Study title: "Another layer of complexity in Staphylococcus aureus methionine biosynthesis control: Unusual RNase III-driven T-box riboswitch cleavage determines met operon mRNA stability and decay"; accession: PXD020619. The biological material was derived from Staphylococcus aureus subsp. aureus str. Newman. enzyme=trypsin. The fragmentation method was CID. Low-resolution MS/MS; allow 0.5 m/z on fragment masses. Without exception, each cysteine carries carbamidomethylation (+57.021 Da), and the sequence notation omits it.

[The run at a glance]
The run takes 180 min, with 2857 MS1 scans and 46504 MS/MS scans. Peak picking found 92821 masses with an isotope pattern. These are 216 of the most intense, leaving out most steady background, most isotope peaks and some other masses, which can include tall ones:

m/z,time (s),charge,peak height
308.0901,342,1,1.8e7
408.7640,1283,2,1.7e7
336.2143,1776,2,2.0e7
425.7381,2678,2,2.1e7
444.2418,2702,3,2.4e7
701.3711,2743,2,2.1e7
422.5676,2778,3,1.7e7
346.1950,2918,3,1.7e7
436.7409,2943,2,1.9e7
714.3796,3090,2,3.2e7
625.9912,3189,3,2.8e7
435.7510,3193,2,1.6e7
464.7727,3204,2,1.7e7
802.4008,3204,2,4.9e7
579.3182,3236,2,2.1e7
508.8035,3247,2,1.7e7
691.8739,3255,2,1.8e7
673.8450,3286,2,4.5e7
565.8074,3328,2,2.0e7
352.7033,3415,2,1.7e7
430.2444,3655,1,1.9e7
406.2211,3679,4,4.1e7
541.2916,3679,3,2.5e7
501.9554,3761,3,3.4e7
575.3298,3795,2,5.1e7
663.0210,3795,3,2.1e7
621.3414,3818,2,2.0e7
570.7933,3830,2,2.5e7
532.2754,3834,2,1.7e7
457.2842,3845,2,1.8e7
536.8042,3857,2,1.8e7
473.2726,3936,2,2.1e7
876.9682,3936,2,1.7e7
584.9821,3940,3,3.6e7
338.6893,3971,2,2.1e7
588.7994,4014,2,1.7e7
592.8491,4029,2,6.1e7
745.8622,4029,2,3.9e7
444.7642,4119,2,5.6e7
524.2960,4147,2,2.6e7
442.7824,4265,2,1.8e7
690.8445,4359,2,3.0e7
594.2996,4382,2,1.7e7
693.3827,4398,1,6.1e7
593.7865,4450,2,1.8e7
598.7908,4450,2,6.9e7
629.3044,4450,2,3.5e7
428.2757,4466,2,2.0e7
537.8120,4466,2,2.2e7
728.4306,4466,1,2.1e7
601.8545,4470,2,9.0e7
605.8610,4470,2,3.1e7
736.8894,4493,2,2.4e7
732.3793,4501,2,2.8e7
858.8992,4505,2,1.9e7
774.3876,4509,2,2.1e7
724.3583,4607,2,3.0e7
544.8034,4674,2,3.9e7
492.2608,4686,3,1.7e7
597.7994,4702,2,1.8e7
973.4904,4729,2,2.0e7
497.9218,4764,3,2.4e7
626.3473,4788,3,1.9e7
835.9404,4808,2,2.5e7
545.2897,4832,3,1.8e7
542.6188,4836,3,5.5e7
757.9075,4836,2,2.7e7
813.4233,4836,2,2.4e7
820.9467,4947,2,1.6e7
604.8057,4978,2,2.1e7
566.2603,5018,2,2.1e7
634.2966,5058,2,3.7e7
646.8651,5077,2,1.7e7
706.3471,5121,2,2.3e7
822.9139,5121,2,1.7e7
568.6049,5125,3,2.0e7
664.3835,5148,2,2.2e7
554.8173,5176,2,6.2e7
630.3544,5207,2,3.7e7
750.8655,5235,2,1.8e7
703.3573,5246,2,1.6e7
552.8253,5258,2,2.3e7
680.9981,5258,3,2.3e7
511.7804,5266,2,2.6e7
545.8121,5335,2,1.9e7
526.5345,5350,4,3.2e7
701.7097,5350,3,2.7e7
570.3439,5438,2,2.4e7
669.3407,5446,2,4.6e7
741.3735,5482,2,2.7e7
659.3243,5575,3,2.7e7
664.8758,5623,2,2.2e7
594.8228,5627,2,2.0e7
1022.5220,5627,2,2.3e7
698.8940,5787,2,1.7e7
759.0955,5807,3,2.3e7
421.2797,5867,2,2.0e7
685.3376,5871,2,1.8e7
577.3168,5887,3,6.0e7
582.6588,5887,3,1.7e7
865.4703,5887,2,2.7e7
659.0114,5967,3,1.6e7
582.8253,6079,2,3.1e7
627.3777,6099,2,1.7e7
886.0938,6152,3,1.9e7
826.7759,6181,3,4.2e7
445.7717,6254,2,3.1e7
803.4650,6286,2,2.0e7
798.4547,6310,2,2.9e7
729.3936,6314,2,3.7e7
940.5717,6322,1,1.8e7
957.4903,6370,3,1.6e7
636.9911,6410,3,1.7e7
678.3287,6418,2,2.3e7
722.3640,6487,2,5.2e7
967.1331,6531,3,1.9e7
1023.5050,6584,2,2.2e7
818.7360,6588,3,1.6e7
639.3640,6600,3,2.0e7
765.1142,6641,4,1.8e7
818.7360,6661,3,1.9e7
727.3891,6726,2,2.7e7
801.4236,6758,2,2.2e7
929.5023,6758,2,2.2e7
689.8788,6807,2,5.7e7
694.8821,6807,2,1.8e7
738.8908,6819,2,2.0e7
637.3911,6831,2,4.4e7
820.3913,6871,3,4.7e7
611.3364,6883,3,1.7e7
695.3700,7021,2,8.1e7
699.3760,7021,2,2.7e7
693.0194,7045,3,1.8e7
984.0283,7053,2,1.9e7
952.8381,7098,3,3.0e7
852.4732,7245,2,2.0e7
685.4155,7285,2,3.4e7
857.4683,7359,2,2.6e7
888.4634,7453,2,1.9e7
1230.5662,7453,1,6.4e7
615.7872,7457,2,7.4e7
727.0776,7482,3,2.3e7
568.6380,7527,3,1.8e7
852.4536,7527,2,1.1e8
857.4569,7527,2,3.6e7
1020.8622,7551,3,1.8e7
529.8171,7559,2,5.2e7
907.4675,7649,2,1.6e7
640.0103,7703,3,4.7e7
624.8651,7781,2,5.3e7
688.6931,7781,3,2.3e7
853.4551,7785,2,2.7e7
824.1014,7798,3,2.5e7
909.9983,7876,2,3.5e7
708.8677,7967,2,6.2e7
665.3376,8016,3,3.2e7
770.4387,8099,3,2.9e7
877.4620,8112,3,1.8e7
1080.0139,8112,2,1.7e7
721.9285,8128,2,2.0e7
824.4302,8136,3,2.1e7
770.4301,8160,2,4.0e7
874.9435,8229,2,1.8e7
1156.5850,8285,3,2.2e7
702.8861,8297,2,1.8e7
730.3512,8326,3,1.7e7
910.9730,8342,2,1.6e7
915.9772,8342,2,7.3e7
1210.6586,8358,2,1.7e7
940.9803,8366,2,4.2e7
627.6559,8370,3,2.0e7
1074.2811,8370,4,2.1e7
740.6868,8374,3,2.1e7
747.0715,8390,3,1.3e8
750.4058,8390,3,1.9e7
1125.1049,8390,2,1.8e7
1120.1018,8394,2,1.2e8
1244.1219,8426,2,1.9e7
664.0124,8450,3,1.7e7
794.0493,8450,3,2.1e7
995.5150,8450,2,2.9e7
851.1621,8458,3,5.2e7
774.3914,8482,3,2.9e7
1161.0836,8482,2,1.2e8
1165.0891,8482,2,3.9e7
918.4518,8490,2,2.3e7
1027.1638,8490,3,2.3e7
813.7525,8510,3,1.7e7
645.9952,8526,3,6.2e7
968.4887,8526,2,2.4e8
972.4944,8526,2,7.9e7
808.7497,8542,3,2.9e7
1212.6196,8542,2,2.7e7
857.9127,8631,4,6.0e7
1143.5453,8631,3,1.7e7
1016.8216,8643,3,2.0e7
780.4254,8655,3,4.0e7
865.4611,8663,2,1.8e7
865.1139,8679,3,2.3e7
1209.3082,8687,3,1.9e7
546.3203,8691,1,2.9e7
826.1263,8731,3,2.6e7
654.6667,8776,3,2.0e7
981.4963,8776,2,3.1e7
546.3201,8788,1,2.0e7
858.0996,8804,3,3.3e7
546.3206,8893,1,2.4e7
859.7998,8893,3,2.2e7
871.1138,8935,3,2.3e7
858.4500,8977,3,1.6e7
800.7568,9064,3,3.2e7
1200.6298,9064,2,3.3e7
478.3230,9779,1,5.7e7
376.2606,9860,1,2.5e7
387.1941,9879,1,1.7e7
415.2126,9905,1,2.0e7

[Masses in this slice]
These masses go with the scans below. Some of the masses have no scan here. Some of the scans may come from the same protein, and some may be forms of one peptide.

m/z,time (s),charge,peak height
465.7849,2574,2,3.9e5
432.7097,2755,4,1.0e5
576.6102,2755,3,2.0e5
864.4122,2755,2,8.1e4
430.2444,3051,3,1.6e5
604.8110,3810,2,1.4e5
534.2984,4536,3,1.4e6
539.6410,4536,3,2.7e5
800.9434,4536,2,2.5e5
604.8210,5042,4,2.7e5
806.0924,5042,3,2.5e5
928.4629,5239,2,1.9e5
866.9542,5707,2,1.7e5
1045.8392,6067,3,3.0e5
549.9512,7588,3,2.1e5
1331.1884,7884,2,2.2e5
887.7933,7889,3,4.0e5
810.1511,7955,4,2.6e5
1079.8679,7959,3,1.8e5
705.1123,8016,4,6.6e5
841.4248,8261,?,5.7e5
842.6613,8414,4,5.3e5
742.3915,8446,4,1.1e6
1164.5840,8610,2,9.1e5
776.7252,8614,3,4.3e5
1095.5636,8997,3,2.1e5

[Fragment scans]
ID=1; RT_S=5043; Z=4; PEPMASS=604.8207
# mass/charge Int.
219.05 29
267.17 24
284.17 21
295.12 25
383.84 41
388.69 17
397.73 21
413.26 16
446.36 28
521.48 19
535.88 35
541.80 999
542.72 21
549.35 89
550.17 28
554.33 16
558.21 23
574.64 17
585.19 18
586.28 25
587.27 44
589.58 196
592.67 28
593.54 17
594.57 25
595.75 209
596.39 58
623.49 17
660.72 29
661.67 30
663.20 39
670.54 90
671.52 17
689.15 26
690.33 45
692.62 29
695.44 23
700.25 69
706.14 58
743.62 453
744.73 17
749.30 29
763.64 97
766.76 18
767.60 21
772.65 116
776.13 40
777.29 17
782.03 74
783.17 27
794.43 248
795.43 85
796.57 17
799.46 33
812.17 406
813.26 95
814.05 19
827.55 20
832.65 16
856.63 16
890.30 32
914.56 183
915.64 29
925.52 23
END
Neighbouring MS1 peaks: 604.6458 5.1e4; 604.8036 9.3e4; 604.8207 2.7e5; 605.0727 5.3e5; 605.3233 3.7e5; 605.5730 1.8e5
Interpreted peaks: 670.54 (y12 2+); 763.64 (y13 2+ +W); 812.17 (y14 2+ +P); 541.80 (y14 3+); 925.52 (y17 2+ +AGV); 743.62 (y20 3+ +IQH); 695.44 (b7); 794.43 (b8 +V); 549.35 (b5-H2O or y10 2+); 772.65 (y21 3+ or b15-NH3 2+); 795.43 (b8 isotope)
Proposed sequence: TSIQHAGVPWEIGLAETHQTLK
Estimated confidence: 99%
Could also be: none

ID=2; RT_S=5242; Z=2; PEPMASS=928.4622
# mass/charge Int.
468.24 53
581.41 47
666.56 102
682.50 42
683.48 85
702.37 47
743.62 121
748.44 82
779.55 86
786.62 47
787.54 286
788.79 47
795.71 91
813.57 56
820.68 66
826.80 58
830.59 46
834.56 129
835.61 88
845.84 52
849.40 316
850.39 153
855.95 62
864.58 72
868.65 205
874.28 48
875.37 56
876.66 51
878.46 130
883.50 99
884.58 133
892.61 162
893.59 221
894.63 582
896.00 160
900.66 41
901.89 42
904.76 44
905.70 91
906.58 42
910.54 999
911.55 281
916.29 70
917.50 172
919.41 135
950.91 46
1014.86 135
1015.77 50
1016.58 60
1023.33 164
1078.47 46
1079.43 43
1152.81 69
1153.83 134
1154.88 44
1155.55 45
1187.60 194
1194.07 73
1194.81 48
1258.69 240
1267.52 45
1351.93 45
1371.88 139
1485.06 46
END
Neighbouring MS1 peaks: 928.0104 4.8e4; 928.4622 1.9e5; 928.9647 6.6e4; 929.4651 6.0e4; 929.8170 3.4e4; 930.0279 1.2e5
Interpreted peaks: 683.48 (y7); 830.59 (y8 +F); 917.50 (y9 +S); 1016.58 (y10 +V); 1187.60 (y12 +GN); 1258.69 (y13 +A); 1371.88 (y14 +I); 864.58 (y17 2+ +NEI); 813.57 (y8-NH3); 468.24 (b4-NH3); 581.41 (b5-NH3); 1155.55 (b11-H2O); 919.41 (p-H2O 2+)
Proposed sequence: QNEIIAGNVSFYGATSGK
Estimated confidence: 99%
Could also be: none

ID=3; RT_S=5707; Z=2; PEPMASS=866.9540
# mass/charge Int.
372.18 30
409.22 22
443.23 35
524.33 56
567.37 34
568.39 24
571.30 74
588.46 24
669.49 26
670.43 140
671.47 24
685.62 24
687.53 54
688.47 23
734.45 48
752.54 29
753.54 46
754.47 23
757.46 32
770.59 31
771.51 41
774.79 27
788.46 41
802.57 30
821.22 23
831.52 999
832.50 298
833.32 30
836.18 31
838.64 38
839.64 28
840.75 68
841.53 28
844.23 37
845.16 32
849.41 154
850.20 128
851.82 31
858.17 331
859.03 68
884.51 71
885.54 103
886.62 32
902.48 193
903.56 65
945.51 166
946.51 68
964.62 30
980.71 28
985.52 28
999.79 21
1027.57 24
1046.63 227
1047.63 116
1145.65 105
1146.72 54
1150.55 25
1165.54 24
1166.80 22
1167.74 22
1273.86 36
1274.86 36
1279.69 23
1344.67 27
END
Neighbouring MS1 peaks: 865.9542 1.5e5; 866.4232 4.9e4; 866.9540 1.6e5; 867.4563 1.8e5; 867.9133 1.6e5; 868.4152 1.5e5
Interpreted peaks: 409.22 (y3 +AYR); 524.33 (y4 +D); 734.45 (y6 +PI); 831.52 (y7 +P); 945.51 (y8 +N); 1046.63 (y9 +T); 1145.65 (y10 +V); 1273.86 (y11 +Q); 1344.67 (y12 +A); 588.46 (b5); 687.53 (b6 +V); 788.46 (b7 +T); 902.48 (b8 +N); 372.18 (b3-NH3); 443.23 (b4-NH3); 571.30 (b5-NH3); 669.49 (b6-H2O); 670.43 (b6-NH3); 771.51 (b7-NH3); 884.51 (b8-H2O); 885.54 (b8-NH3); 858.17 (p-H2O 2+); 671.47 (b6-NH3 isotope); 688.47 (b6 isotope); 832.50 (y7 isotope); 886.62 (b8-NH3 isotope); 903.56 (b8 isotope); 946.51 (y8 isotope); 1047.63 (y9 isotope); 1146.72 (y10 isotope); 1274.86 (y11 isotope)
Proposed sequence: QLFAQVTNPPIDAYR
Estimated confidence: 99%
Could also be: none

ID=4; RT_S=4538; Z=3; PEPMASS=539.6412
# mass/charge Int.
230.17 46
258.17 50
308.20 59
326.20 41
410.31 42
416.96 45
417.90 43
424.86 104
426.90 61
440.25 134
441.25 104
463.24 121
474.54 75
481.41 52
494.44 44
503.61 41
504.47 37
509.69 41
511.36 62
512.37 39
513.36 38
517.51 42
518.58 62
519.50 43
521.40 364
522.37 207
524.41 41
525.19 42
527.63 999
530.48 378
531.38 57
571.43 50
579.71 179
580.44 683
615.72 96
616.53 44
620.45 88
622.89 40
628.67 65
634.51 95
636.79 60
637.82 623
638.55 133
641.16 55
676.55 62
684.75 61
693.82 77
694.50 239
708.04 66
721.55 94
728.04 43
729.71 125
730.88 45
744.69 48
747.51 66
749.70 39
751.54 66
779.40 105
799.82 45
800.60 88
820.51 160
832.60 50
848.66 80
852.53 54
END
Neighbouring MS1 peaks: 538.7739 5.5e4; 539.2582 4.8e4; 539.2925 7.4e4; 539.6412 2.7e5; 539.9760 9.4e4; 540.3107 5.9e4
Interpreted peaks: 634.51 (y5); 747.51 (y6 +L); 848.66 (y7 +T); 424.86 (y7 2+); 481.41 (y8 2+ +L); 580.44 (y10 2+ +PT); 637.82 (y11 2+ +D); 694.50 (y12 2+ +I); 230.17 (b2 +QT); 440.25 (b4-H2O)
Proposed sequence: QTIDPTLTLEDVK[+8.0142]K[+8.0142]
Estimated confidence: 99%
Could also be: none

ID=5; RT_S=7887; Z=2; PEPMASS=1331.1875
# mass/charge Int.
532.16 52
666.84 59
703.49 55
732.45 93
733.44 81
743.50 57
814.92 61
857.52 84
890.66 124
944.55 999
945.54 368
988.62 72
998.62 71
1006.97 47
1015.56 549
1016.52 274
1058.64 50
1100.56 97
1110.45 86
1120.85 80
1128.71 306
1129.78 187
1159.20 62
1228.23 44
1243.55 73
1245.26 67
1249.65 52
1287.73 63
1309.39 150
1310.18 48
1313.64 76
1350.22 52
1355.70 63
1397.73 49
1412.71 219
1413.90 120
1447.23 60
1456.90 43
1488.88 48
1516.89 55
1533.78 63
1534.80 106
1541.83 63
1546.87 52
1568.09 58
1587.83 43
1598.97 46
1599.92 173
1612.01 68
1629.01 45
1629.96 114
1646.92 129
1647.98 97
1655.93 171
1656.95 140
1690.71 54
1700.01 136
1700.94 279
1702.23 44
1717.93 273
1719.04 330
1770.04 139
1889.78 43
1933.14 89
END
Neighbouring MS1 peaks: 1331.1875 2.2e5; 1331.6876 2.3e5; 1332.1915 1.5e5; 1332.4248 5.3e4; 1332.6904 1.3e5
Interpreted peaks: 732.45 (y6); 944.55 (y8 +PD); 1015.56 (y9 +A); 1128.71 (y10 +L); 1355.70 (y12 +NL); 1412.71 (y13 +G); 1541.83 (y14 +E); 1598.97 (y15 +G); 1655.93 (y16 +G); 1249.65 (b12); 1533.78 (b15 +GNL); 1646.92 (b16 +L); 1717.93 (b17 +A); 998.62 (y9-NH3); 988.62 (b9-H2O); 1516.89 (b15-NH3); 1629.01 (b16-H2O); 1629.96 (b16-NH3); 1700.01 (b17-H2O); 1700.94 (b17-NH3); 945.54 (y8 isotope); 1016.52 (y9 isotope); 1129.78 (y10 isotope); 1413.90 (y13 isotope); 1647.98 (b16 isotope); 1656.95 (y16 isotope); 1719.04 (b17 isotope)
Proposed sequence: IVTSELSYLGGEGNLLAPDETVLDR
Estimated confidence: 90%
Could also be: none

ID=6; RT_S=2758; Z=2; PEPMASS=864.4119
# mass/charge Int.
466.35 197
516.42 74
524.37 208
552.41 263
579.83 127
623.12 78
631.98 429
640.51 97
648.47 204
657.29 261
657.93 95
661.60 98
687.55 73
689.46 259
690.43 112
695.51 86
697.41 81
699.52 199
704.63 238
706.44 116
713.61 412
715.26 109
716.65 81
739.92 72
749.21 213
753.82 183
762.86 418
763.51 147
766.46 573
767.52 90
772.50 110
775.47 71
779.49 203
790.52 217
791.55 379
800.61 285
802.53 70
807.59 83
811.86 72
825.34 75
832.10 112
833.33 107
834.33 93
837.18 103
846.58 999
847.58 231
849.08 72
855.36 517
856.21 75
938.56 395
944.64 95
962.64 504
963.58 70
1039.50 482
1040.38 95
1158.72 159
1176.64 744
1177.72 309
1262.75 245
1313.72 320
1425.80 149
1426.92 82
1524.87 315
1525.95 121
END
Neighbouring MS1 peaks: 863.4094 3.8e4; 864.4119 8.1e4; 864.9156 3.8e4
Interpreted peaks: 466.35 (y4); 695.51 (y6 +ND); 766.46 (y7 +A); 938.56 (y9 +GD); 1039.50 (y10 +T); 1176.64 (y11 +H); 1313.72 (y12 +H); 779.49 (y14 2+ +MI); 552.41 (b5); 689.46 (b6 +H); 790.52 (b7 +T); 847.58 (b8 +G); 962.64 (b9 +D); 1262.75 (b12 +AND); 631.98 (b12 2+); 1425.80 (b13 +Y); 713.61 (b13 2+); 1524.87 (b14 +V); 791.55 (b15 2+ +G); 772.50 (b7-H2O); 944.64 (b9-H2O); 524.37 (a5); 855.36 (p-H2O 2+); 690.43 (b6 isotope); 767.52 (y7 isotope); 963.58 (b9 isotope); 1040.38 (y10 isotope); 1177.72 (y11 isotope); 1525.95 (b14 isotope)
Proposed sequence: GLMIHHTGDANDYVGK
Estimated confidence: 99%
Could also be: none

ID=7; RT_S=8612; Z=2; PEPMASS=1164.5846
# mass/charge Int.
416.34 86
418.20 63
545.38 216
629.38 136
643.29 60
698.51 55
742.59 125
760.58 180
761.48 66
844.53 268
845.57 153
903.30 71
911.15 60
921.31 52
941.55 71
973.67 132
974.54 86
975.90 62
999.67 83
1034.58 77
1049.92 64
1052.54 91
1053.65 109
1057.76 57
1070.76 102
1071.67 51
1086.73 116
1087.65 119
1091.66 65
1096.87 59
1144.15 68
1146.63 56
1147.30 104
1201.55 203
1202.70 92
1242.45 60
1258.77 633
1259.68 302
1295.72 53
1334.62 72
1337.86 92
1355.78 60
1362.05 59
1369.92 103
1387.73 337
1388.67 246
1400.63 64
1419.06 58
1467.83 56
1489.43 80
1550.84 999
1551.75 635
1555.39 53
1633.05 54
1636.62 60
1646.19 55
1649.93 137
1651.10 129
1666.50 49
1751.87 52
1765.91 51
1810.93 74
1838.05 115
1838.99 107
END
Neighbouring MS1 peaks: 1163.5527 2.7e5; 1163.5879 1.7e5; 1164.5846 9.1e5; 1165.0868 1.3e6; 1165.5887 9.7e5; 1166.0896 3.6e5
Interpreted peaks: 416.34 (y4); 545.38 (y5 +E); 844.53 (y8 +DAL); 973.67 (y9 +E); 1086.73 (y10 +L); 1201.55 (y11 +D); 1258.77 (y12 +G); 1387.73 (y13 +E); 1550.84 (y14 +Y); 1649.93 (y15 +V); 1838.05 (y17 +ST); 1057.76 (y19 2+ +YL); 941.55 (b8); 1070.76 (b9 +E); 1355.78 (b12 +GDL); 760.58 (b7-H2O); 1052.54 (b9-H2O); 1053.65 (b9-NH3); 1337.86 (b12-H2O); 1467.83 (b13-NH3); 1765.91 (b16-H2O); 845.57 (y8 isotope); 974.54 (y9 isotope); 1071.67 (b9 isotope); 1202.70 (y11 isotope); 1259.68 (y12 isotope); 1388.67 (y13 isotope); 1551.75 (y14 isotope); 1651.10 (y15 isotope); 1838.99 (y17 isotope)
Proposed sequence: LTYLSTVYEGDLEDALEALGR
Estimated confidence: 99%
Could also be: none

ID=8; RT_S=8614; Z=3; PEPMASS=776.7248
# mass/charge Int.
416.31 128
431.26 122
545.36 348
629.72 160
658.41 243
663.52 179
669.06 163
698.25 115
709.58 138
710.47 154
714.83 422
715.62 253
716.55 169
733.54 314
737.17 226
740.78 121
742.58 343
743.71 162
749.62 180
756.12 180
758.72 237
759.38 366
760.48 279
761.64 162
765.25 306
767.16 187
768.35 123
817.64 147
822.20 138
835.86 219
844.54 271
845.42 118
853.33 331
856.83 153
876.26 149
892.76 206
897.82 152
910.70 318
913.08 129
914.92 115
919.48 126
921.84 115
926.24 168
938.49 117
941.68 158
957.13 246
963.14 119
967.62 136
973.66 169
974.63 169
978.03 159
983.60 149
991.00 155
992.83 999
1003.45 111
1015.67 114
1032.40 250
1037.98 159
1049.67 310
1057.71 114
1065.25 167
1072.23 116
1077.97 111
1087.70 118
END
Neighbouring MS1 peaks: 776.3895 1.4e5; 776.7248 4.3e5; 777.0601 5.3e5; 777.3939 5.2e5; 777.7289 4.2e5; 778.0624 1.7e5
The same neutral mass as scan 7, at another charge and at about the same time. Shared peaks include scan 7's b8, y4, y5, y8, y9 and y19 2+.
Interpreted peaks: 416.31 (y4); 545.36 (y5 +E); 658.41 (y6 +L); 844.54 (y8 +DA); 973.66 (y9 +E); 876.26 (y16 2+); 919.48 (y17 2+ +S); 1057.71 (y19 2+ +YL); 941.68 (b8); 835.86 (b15 2+); 892.76 (b16 2+ +L); 957.13 (b17 2+ +E); 992.83 (b18 2+ +A); 845.42 (y8 isotope)
Proposed sequence: LTYLSTVYEGDLEDALEALGR
Estimated confidence: 99%
Could also be: none

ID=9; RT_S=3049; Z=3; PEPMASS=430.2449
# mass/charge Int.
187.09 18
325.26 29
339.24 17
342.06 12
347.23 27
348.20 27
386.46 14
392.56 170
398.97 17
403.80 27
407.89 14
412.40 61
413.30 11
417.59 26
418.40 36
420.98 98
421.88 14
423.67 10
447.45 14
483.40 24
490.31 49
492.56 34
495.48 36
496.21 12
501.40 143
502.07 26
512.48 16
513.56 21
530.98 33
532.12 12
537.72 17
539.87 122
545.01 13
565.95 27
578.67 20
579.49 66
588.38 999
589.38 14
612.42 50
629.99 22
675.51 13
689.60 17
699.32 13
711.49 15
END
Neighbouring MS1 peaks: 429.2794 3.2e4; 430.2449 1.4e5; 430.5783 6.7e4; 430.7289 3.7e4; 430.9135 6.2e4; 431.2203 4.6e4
Interpreted peaks: 483.40 (y4); 612.42 (y5 +E); 490.31 (y8 2+ +HMV); 539.87 (y9 2+ +V); 588.38 (y10 2+ +P); 392.56 (y10 3+); 403.80 (b7 2+)
Proposed sequence: IPVHMVETINK[+8.0142]
Estimated confidence: 99%
Could also be: none

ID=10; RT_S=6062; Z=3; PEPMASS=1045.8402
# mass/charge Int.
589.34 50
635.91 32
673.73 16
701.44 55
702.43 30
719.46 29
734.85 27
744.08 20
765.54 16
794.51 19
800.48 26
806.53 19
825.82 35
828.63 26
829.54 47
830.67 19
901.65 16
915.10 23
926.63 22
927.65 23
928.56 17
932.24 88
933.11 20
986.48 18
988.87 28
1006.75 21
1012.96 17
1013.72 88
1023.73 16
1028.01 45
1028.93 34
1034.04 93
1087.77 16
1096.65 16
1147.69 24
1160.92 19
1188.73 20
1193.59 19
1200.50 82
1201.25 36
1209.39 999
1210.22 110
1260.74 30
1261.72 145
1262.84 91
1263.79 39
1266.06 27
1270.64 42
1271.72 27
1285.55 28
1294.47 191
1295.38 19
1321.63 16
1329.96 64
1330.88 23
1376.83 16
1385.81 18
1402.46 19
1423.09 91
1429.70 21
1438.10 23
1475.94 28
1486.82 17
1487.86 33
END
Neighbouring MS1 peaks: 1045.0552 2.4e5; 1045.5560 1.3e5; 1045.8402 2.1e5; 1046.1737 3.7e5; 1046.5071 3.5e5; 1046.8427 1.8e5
Interpreted peaks: 1270.64 (y13); 635.91 (y13 2+); 932.24 (y18 2+); 1209.39 (y23 2+); 1423.09 (y28 2+); 719.46 (b7); 1200.50 (y23-H2O 2+ or y23-NH3 2+); 1294.47 (y25 2+ or b25 2+); 1271.72 (y13 isotope)
Proposed sequence: QYGEAGLPENTINVYTN[+0.9840]GHAGQSLAAYAPK
Estimated confidence: 65%
Could also be: none of these, 35%

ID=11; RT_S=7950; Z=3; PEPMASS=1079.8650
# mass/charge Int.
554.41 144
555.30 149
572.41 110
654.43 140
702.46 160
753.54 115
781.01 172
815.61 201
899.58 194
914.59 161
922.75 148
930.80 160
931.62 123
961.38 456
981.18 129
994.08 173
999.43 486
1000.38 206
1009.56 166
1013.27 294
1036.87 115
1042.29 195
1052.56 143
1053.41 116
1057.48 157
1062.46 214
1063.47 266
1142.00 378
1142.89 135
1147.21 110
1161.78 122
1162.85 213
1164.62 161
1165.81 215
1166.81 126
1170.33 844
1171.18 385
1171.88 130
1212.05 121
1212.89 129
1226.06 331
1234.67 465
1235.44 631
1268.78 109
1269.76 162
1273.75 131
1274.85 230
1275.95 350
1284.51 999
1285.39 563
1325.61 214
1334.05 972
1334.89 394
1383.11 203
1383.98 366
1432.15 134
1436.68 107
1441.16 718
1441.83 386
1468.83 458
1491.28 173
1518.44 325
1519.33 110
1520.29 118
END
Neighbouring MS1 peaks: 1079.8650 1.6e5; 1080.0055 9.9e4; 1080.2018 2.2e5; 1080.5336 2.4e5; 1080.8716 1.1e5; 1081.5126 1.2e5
Interpreted peaks: 702.46 (y7); 815.61 (y8 +I); 914.59 (y9 +V); 1165.81 (y12 +GGH); 930.80 (y18 2+); 999.43 (y19 2+ +H); 1142.00 (y22 2+ +IGD); 1170.33 (y23 2+ +G); 1234.67 (y24 2+ +E); 1284.51 (y25 2+ +V); 1334.05 (y26 2+ +V); 1383.11 (y27 2+ +V); 922.75 (y27 3+); 1441.16 (y28 2+ +D); 994.08 (y29 3+ +V); 572.41 (b6); 899.58 (b9 +VVE); 1036.87 (b20 2+); 1162.85 (b23 2+ +GGH); 1212.05 (b24 2+ +V); 1268.78 (b25 2+ +I); 1325.61 (b26 2+ +N); 1052.56 (b11-NH3); 555.30 (b6-NH3 or y11 2+); 1053.41 (b11-NH3 isotope); 1166.81 (y12 isotope)
Proposed sequence: NSGVDVVVEGIGDHGLEYMTGGHVINLGDVGK
Estimated confidence: 99%
Could also be: none

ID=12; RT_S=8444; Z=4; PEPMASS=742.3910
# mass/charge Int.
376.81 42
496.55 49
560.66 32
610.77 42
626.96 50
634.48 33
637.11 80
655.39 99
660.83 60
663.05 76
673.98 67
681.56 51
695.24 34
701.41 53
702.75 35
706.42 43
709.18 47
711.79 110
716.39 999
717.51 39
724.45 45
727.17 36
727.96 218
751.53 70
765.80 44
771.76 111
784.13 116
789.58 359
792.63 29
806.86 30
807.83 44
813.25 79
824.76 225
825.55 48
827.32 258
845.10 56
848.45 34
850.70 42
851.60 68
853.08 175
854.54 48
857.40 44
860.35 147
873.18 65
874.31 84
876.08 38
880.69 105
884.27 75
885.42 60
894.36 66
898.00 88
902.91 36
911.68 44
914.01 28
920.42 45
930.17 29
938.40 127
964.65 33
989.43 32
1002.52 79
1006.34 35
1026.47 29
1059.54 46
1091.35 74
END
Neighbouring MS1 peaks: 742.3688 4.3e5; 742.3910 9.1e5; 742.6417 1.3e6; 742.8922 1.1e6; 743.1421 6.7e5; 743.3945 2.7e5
Interpreted peaks: 824.76 (y13 2+); 874.31 (y14 2+ +V); 771.76 (y19 3+); 655.39 (b6); 637.11 (y10 2+ or b6-H2O)
Proposed sequence: HVADTMPVIQQVFIDIRDIEDVEKR
Estimated confidence: 90%
Could also be: none

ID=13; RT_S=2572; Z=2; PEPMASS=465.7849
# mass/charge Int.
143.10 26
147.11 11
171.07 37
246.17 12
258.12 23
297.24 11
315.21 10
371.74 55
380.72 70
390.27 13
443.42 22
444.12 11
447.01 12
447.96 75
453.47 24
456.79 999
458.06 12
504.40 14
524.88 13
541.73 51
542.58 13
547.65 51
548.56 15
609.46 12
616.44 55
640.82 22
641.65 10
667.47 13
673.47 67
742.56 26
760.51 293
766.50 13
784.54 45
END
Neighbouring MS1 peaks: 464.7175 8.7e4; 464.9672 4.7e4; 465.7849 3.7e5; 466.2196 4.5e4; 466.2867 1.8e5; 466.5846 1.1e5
Interpreted peaks: 616.44 (y6); 673.47 (y7 +G); 760.51 (y8 +S); 380.72 (y8 2+); 171.07 (b2 +GL); 258.12 (b3 +S); 784.54 (b9); 742.56 (y8-H2O); 371.74 (y8-H2O 2+); 143.10 (a2); 456.79 (p-H2O 2+)
Proposed sequence: GLSGGTVIVK
Estimated confidence: 99%
Could also be: none

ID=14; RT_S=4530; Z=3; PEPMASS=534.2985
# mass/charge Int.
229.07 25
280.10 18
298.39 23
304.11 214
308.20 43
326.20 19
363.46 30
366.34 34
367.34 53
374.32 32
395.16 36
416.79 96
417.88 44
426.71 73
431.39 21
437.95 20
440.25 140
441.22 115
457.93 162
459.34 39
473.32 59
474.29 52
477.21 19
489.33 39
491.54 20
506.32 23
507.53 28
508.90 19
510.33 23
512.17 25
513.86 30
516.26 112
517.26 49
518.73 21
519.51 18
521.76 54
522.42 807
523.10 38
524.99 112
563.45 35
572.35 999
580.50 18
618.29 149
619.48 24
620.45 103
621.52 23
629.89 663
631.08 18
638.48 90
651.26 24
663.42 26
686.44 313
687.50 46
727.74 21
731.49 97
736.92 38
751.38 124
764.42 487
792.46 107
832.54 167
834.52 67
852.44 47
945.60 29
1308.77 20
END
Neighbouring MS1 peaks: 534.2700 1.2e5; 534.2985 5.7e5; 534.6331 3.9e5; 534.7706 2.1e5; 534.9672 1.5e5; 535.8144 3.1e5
Compared with scan 4, the neutral mass is about 16.03 Da lighter. Shifted by that mass, divided by the ion's charge: scan 4's y5 to 618.29, y6 to 731.49, y7 to 832.54, y7 2+ to 416.79, y8 2+ to 473.32.
Interpreted peaks: 374.32 (y3 +VKK); 489.33 (y4 +D); 618.29 (y5 +E); 731.49 (y6 +L); 366.34 (y6 2+); 832.54 (y7 +T); 416.79 (y7 2+); 945.60 (y8 +L); 473.32 (y8 2+); 572.35 (y10 2+ +PT); 629.89 (y11 2+ +D); 686.44 (y12 2+ +I); 736.92 (y13 2+ +T); 440.25 (b4-H2O); 638.48 (b6-H2O); 751.38 (b7-H2O); 852.44 (b8-H2O); 426.71 (b8-H2O 2+); 1308.77 (b12-H2O); 457.93 (y12 3+ or b4); 619.48 (y5 isotope)
Proposed sequence: QTIDPTLTLEDVKK
Estimated confidence: 99%
Could also be: none

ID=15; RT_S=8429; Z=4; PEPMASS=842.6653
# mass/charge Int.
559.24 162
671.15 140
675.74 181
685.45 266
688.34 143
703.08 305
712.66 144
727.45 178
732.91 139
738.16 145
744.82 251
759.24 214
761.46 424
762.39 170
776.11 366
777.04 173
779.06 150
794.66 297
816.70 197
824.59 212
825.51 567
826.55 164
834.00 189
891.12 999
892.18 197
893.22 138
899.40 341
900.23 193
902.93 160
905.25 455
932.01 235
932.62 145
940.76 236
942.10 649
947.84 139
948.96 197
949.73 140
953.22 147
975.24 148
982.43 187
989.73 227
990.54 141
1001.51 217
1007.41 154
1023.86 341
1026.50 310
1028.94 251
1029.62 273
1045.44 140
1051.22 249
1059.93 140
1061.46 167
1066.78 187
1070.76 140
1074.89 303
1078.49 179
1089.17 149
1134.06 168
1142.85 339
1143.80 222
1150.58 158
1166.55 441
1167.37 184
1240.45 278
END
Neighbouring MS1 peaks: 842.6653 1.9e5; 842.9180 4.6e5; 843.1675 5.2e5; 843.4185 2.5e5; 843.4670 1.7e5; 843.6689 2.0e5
Interpreted peaks: 761.46 (y7); 776.11 (y14 2+); 891.12 (y16 2+ +VM); 940.76 (y17 2+ +V); 1061.46 (y19 2+ +EL); 559.24 (b5); 688.34 (b12 2+); 794.66 (b14 2+ +LV); 953.22 (b17 2+ +VMS); 1166.55 (b21 2+); 1074.89 (b29 3+); 762.39 (y7 isotope)
Proposed sequence: MSINIDPEKFAELVVMSNPSKFEDAEDIAK
Estimated confidence: 99%
Could also be: none

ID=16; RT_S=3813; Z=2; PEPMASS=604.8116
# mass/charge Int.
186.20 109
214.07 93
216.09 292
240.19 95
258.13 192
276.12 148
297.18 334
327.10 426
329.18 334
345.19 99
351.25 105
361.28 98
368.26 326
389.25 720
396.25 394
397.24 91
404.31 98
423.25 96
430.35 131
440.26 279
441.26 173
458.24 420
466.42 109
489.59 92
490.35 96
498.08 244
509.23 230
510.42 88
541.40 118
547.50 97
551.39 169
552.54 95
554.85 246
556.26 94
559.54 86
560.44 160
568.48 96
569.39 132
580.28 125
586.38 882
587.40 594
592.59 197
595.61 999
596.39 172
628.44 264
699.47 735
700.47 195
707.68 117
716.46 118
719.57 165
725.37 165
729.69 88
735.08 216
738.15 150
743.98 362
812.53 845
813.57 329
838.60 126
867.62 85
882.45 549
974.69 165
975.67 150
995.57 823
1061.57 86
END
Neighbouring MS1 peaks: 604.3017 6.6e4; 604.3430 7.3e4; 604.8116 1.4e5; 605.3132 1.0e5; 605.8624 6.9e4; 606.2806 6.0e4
Interpreted peaks: 719.57 (y6); 882.45 (y7 +Y); 995.57 (y8 +L); 214.07 (b2 +NV); 327.10 (b3 +L); 490.35 (b4 +Y); 216.09 (y2-H2O); 186.20 (a2); 595.61 (p-H2O 2+)
Proposed sequence: NVLYQEIDSK
Estimated confidence: 95%
Could also be: none

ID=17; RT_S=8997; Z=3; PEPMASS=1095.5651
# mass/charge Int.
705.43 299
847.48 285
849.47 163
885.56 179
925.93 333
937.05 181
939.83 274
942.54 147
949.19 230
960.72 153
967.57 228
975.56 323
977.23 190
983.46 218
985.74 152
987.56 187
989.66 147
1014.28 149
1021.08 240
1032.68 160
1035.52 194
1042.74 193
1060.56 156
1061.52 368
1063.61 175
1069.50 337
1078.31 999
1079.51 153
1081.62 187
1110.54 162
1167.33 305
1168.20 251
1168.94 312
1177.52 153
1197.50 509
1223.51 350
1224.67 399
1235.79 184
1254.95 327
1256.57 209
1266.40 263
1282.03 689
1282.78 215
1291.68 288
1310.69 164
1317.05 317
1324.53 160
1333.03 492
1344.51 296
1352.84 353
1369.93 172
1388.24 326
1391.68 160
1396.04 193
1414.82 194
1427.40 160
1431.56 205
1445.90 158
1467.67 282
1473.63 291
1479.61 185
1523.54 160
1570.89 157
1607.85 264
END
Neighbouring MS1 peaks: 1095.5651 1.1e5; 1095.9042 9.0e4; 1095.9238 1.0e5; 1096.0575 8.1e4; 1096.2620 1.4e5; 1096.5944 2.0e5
Interpreted peaks: nothing assigned
Proposed sequence: no confident match

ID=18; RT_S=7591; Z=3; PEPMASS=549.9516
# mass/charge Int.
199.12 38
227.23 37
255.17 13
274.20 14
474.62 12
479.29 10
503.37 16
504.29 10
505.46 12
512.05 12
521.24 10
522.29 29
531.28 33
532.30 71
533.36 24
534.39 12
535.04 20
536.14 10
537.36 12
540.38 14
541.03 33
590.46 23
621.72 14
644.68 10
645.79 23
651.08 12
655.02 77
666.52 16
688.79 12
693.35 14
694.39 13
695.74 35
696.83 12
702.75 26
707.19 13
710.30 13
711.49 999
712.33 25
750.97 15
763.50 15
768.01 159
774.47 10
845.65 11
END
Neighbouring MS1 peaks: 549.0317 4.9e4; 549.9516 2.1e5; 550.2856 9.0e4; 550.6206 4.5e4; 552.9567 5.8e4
Interpreted peaks: 590.46 (y9 2+); 655.02 (y10 2+ +E); 711.49 (y11 2+ +L); 768.01 (y12 2+ +L); 227.23 (b2 +IL); 645.79 (y10-H2O 2+); 199.12 (a2)
Proposed sequence: ILLENIEDYFNHK
Estimated confidence: 99%
Could also be: none

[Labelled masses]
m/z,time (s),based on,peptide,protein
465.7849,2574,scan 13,GLSGGTVIVK,gltB
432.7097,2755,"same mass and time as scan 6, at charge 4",GLMIHHTGDANDYVGK,gltB
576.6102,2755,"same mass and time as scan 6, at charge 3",GLMIHHTGDANDYVGK,gltB
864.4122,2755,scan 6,GLMIHHTGDANDYVGK,gltB
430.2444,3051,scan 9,IPVHMVETINK[+8.0142],sigA
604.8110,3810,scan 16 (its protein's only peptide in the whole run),NVLYQEIDSK,Truncated MHC class II analog protein (A0A0H3KEC5) (rests on one peptide)
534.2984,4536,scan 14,QTIDPTLTLEDVKK,sigA
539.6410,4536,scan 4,QTIDPTLTLEDVK[+8.0142]K[+8.0142],sigA
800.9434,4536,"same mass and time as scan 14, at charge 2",QTIDPTLTLEDVKK,sigA
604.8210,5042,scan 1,TSIQHAGVPWEIGLAETHQTLK,gltB
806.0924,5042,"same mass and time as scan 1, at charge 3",TSIQHAGVPWEIGLAETHQTLK,gltB
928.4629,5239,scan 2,QNEIIAGNVSFYGATSGK,gltB
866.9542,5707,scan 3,QLFAQVTNPPIDAYR,gltB
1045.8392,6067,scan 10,QYGEAGLPENTINVYTN[+0.9840]GHAGQSLAAYAPK (uncertain),"gltB, if the peptide is right"
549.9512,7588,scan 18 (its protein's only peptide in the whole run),ILLENIEDYFNHK,Uncharacterized protein (A0A0H3K6K0) (rests on one peptide)
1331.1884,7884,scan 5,IVTSELSYLGGEGNLLAPDETVLDR,gltB
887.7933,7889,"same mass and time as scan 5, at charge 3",IVTSELSYLGGEGNLLAPDETVLDR,gltB
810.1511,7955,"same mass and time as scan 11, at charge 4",NSGVDVVVEGIGDHGLEYMTGGHVINLGDVGK,gltB
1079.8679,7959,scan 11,NSGVDVVVEGIGDHGLEYMTGGHVINLGDVGK,gltB
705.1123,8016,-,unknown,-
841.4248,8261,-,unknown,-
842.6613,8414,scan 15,MSINIDPEKFAELVVMSNPSKFEDAEDIAK,Uncharacterized protein (A0A0H3KG60)
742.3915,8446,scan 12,HVADTMPVIQQVFIDIRDIEDVEKR,gltB
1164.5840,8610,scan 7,LTYLSTVYEGDLEDALEALGR,gltB
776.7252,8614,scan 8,LTYLSTVYEGDLEDALEALGR,gltB
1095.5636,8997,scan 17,unknown,-

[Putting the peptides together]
- Scans 1, 2, 3, 5, 6, 7, 8, 11, 12 and 13: 9 peptides of Glutamate synthase, large subunit (gltB, A0A0H3KEH4). These scans cover residues 136-160, 509-523, 526-550, 573-593, 1033-1054, 1280-1305, 1312-1329 and 1344-1375 of its 1499 residues. Scan 10 may belong here too.
- Scans 4, 9 and 14: 2 peptides of RNA polymerase sigma factor SigA (sigA, P0A0I8). These scans cover residues 11-24 and 208-218 of its 368 residues.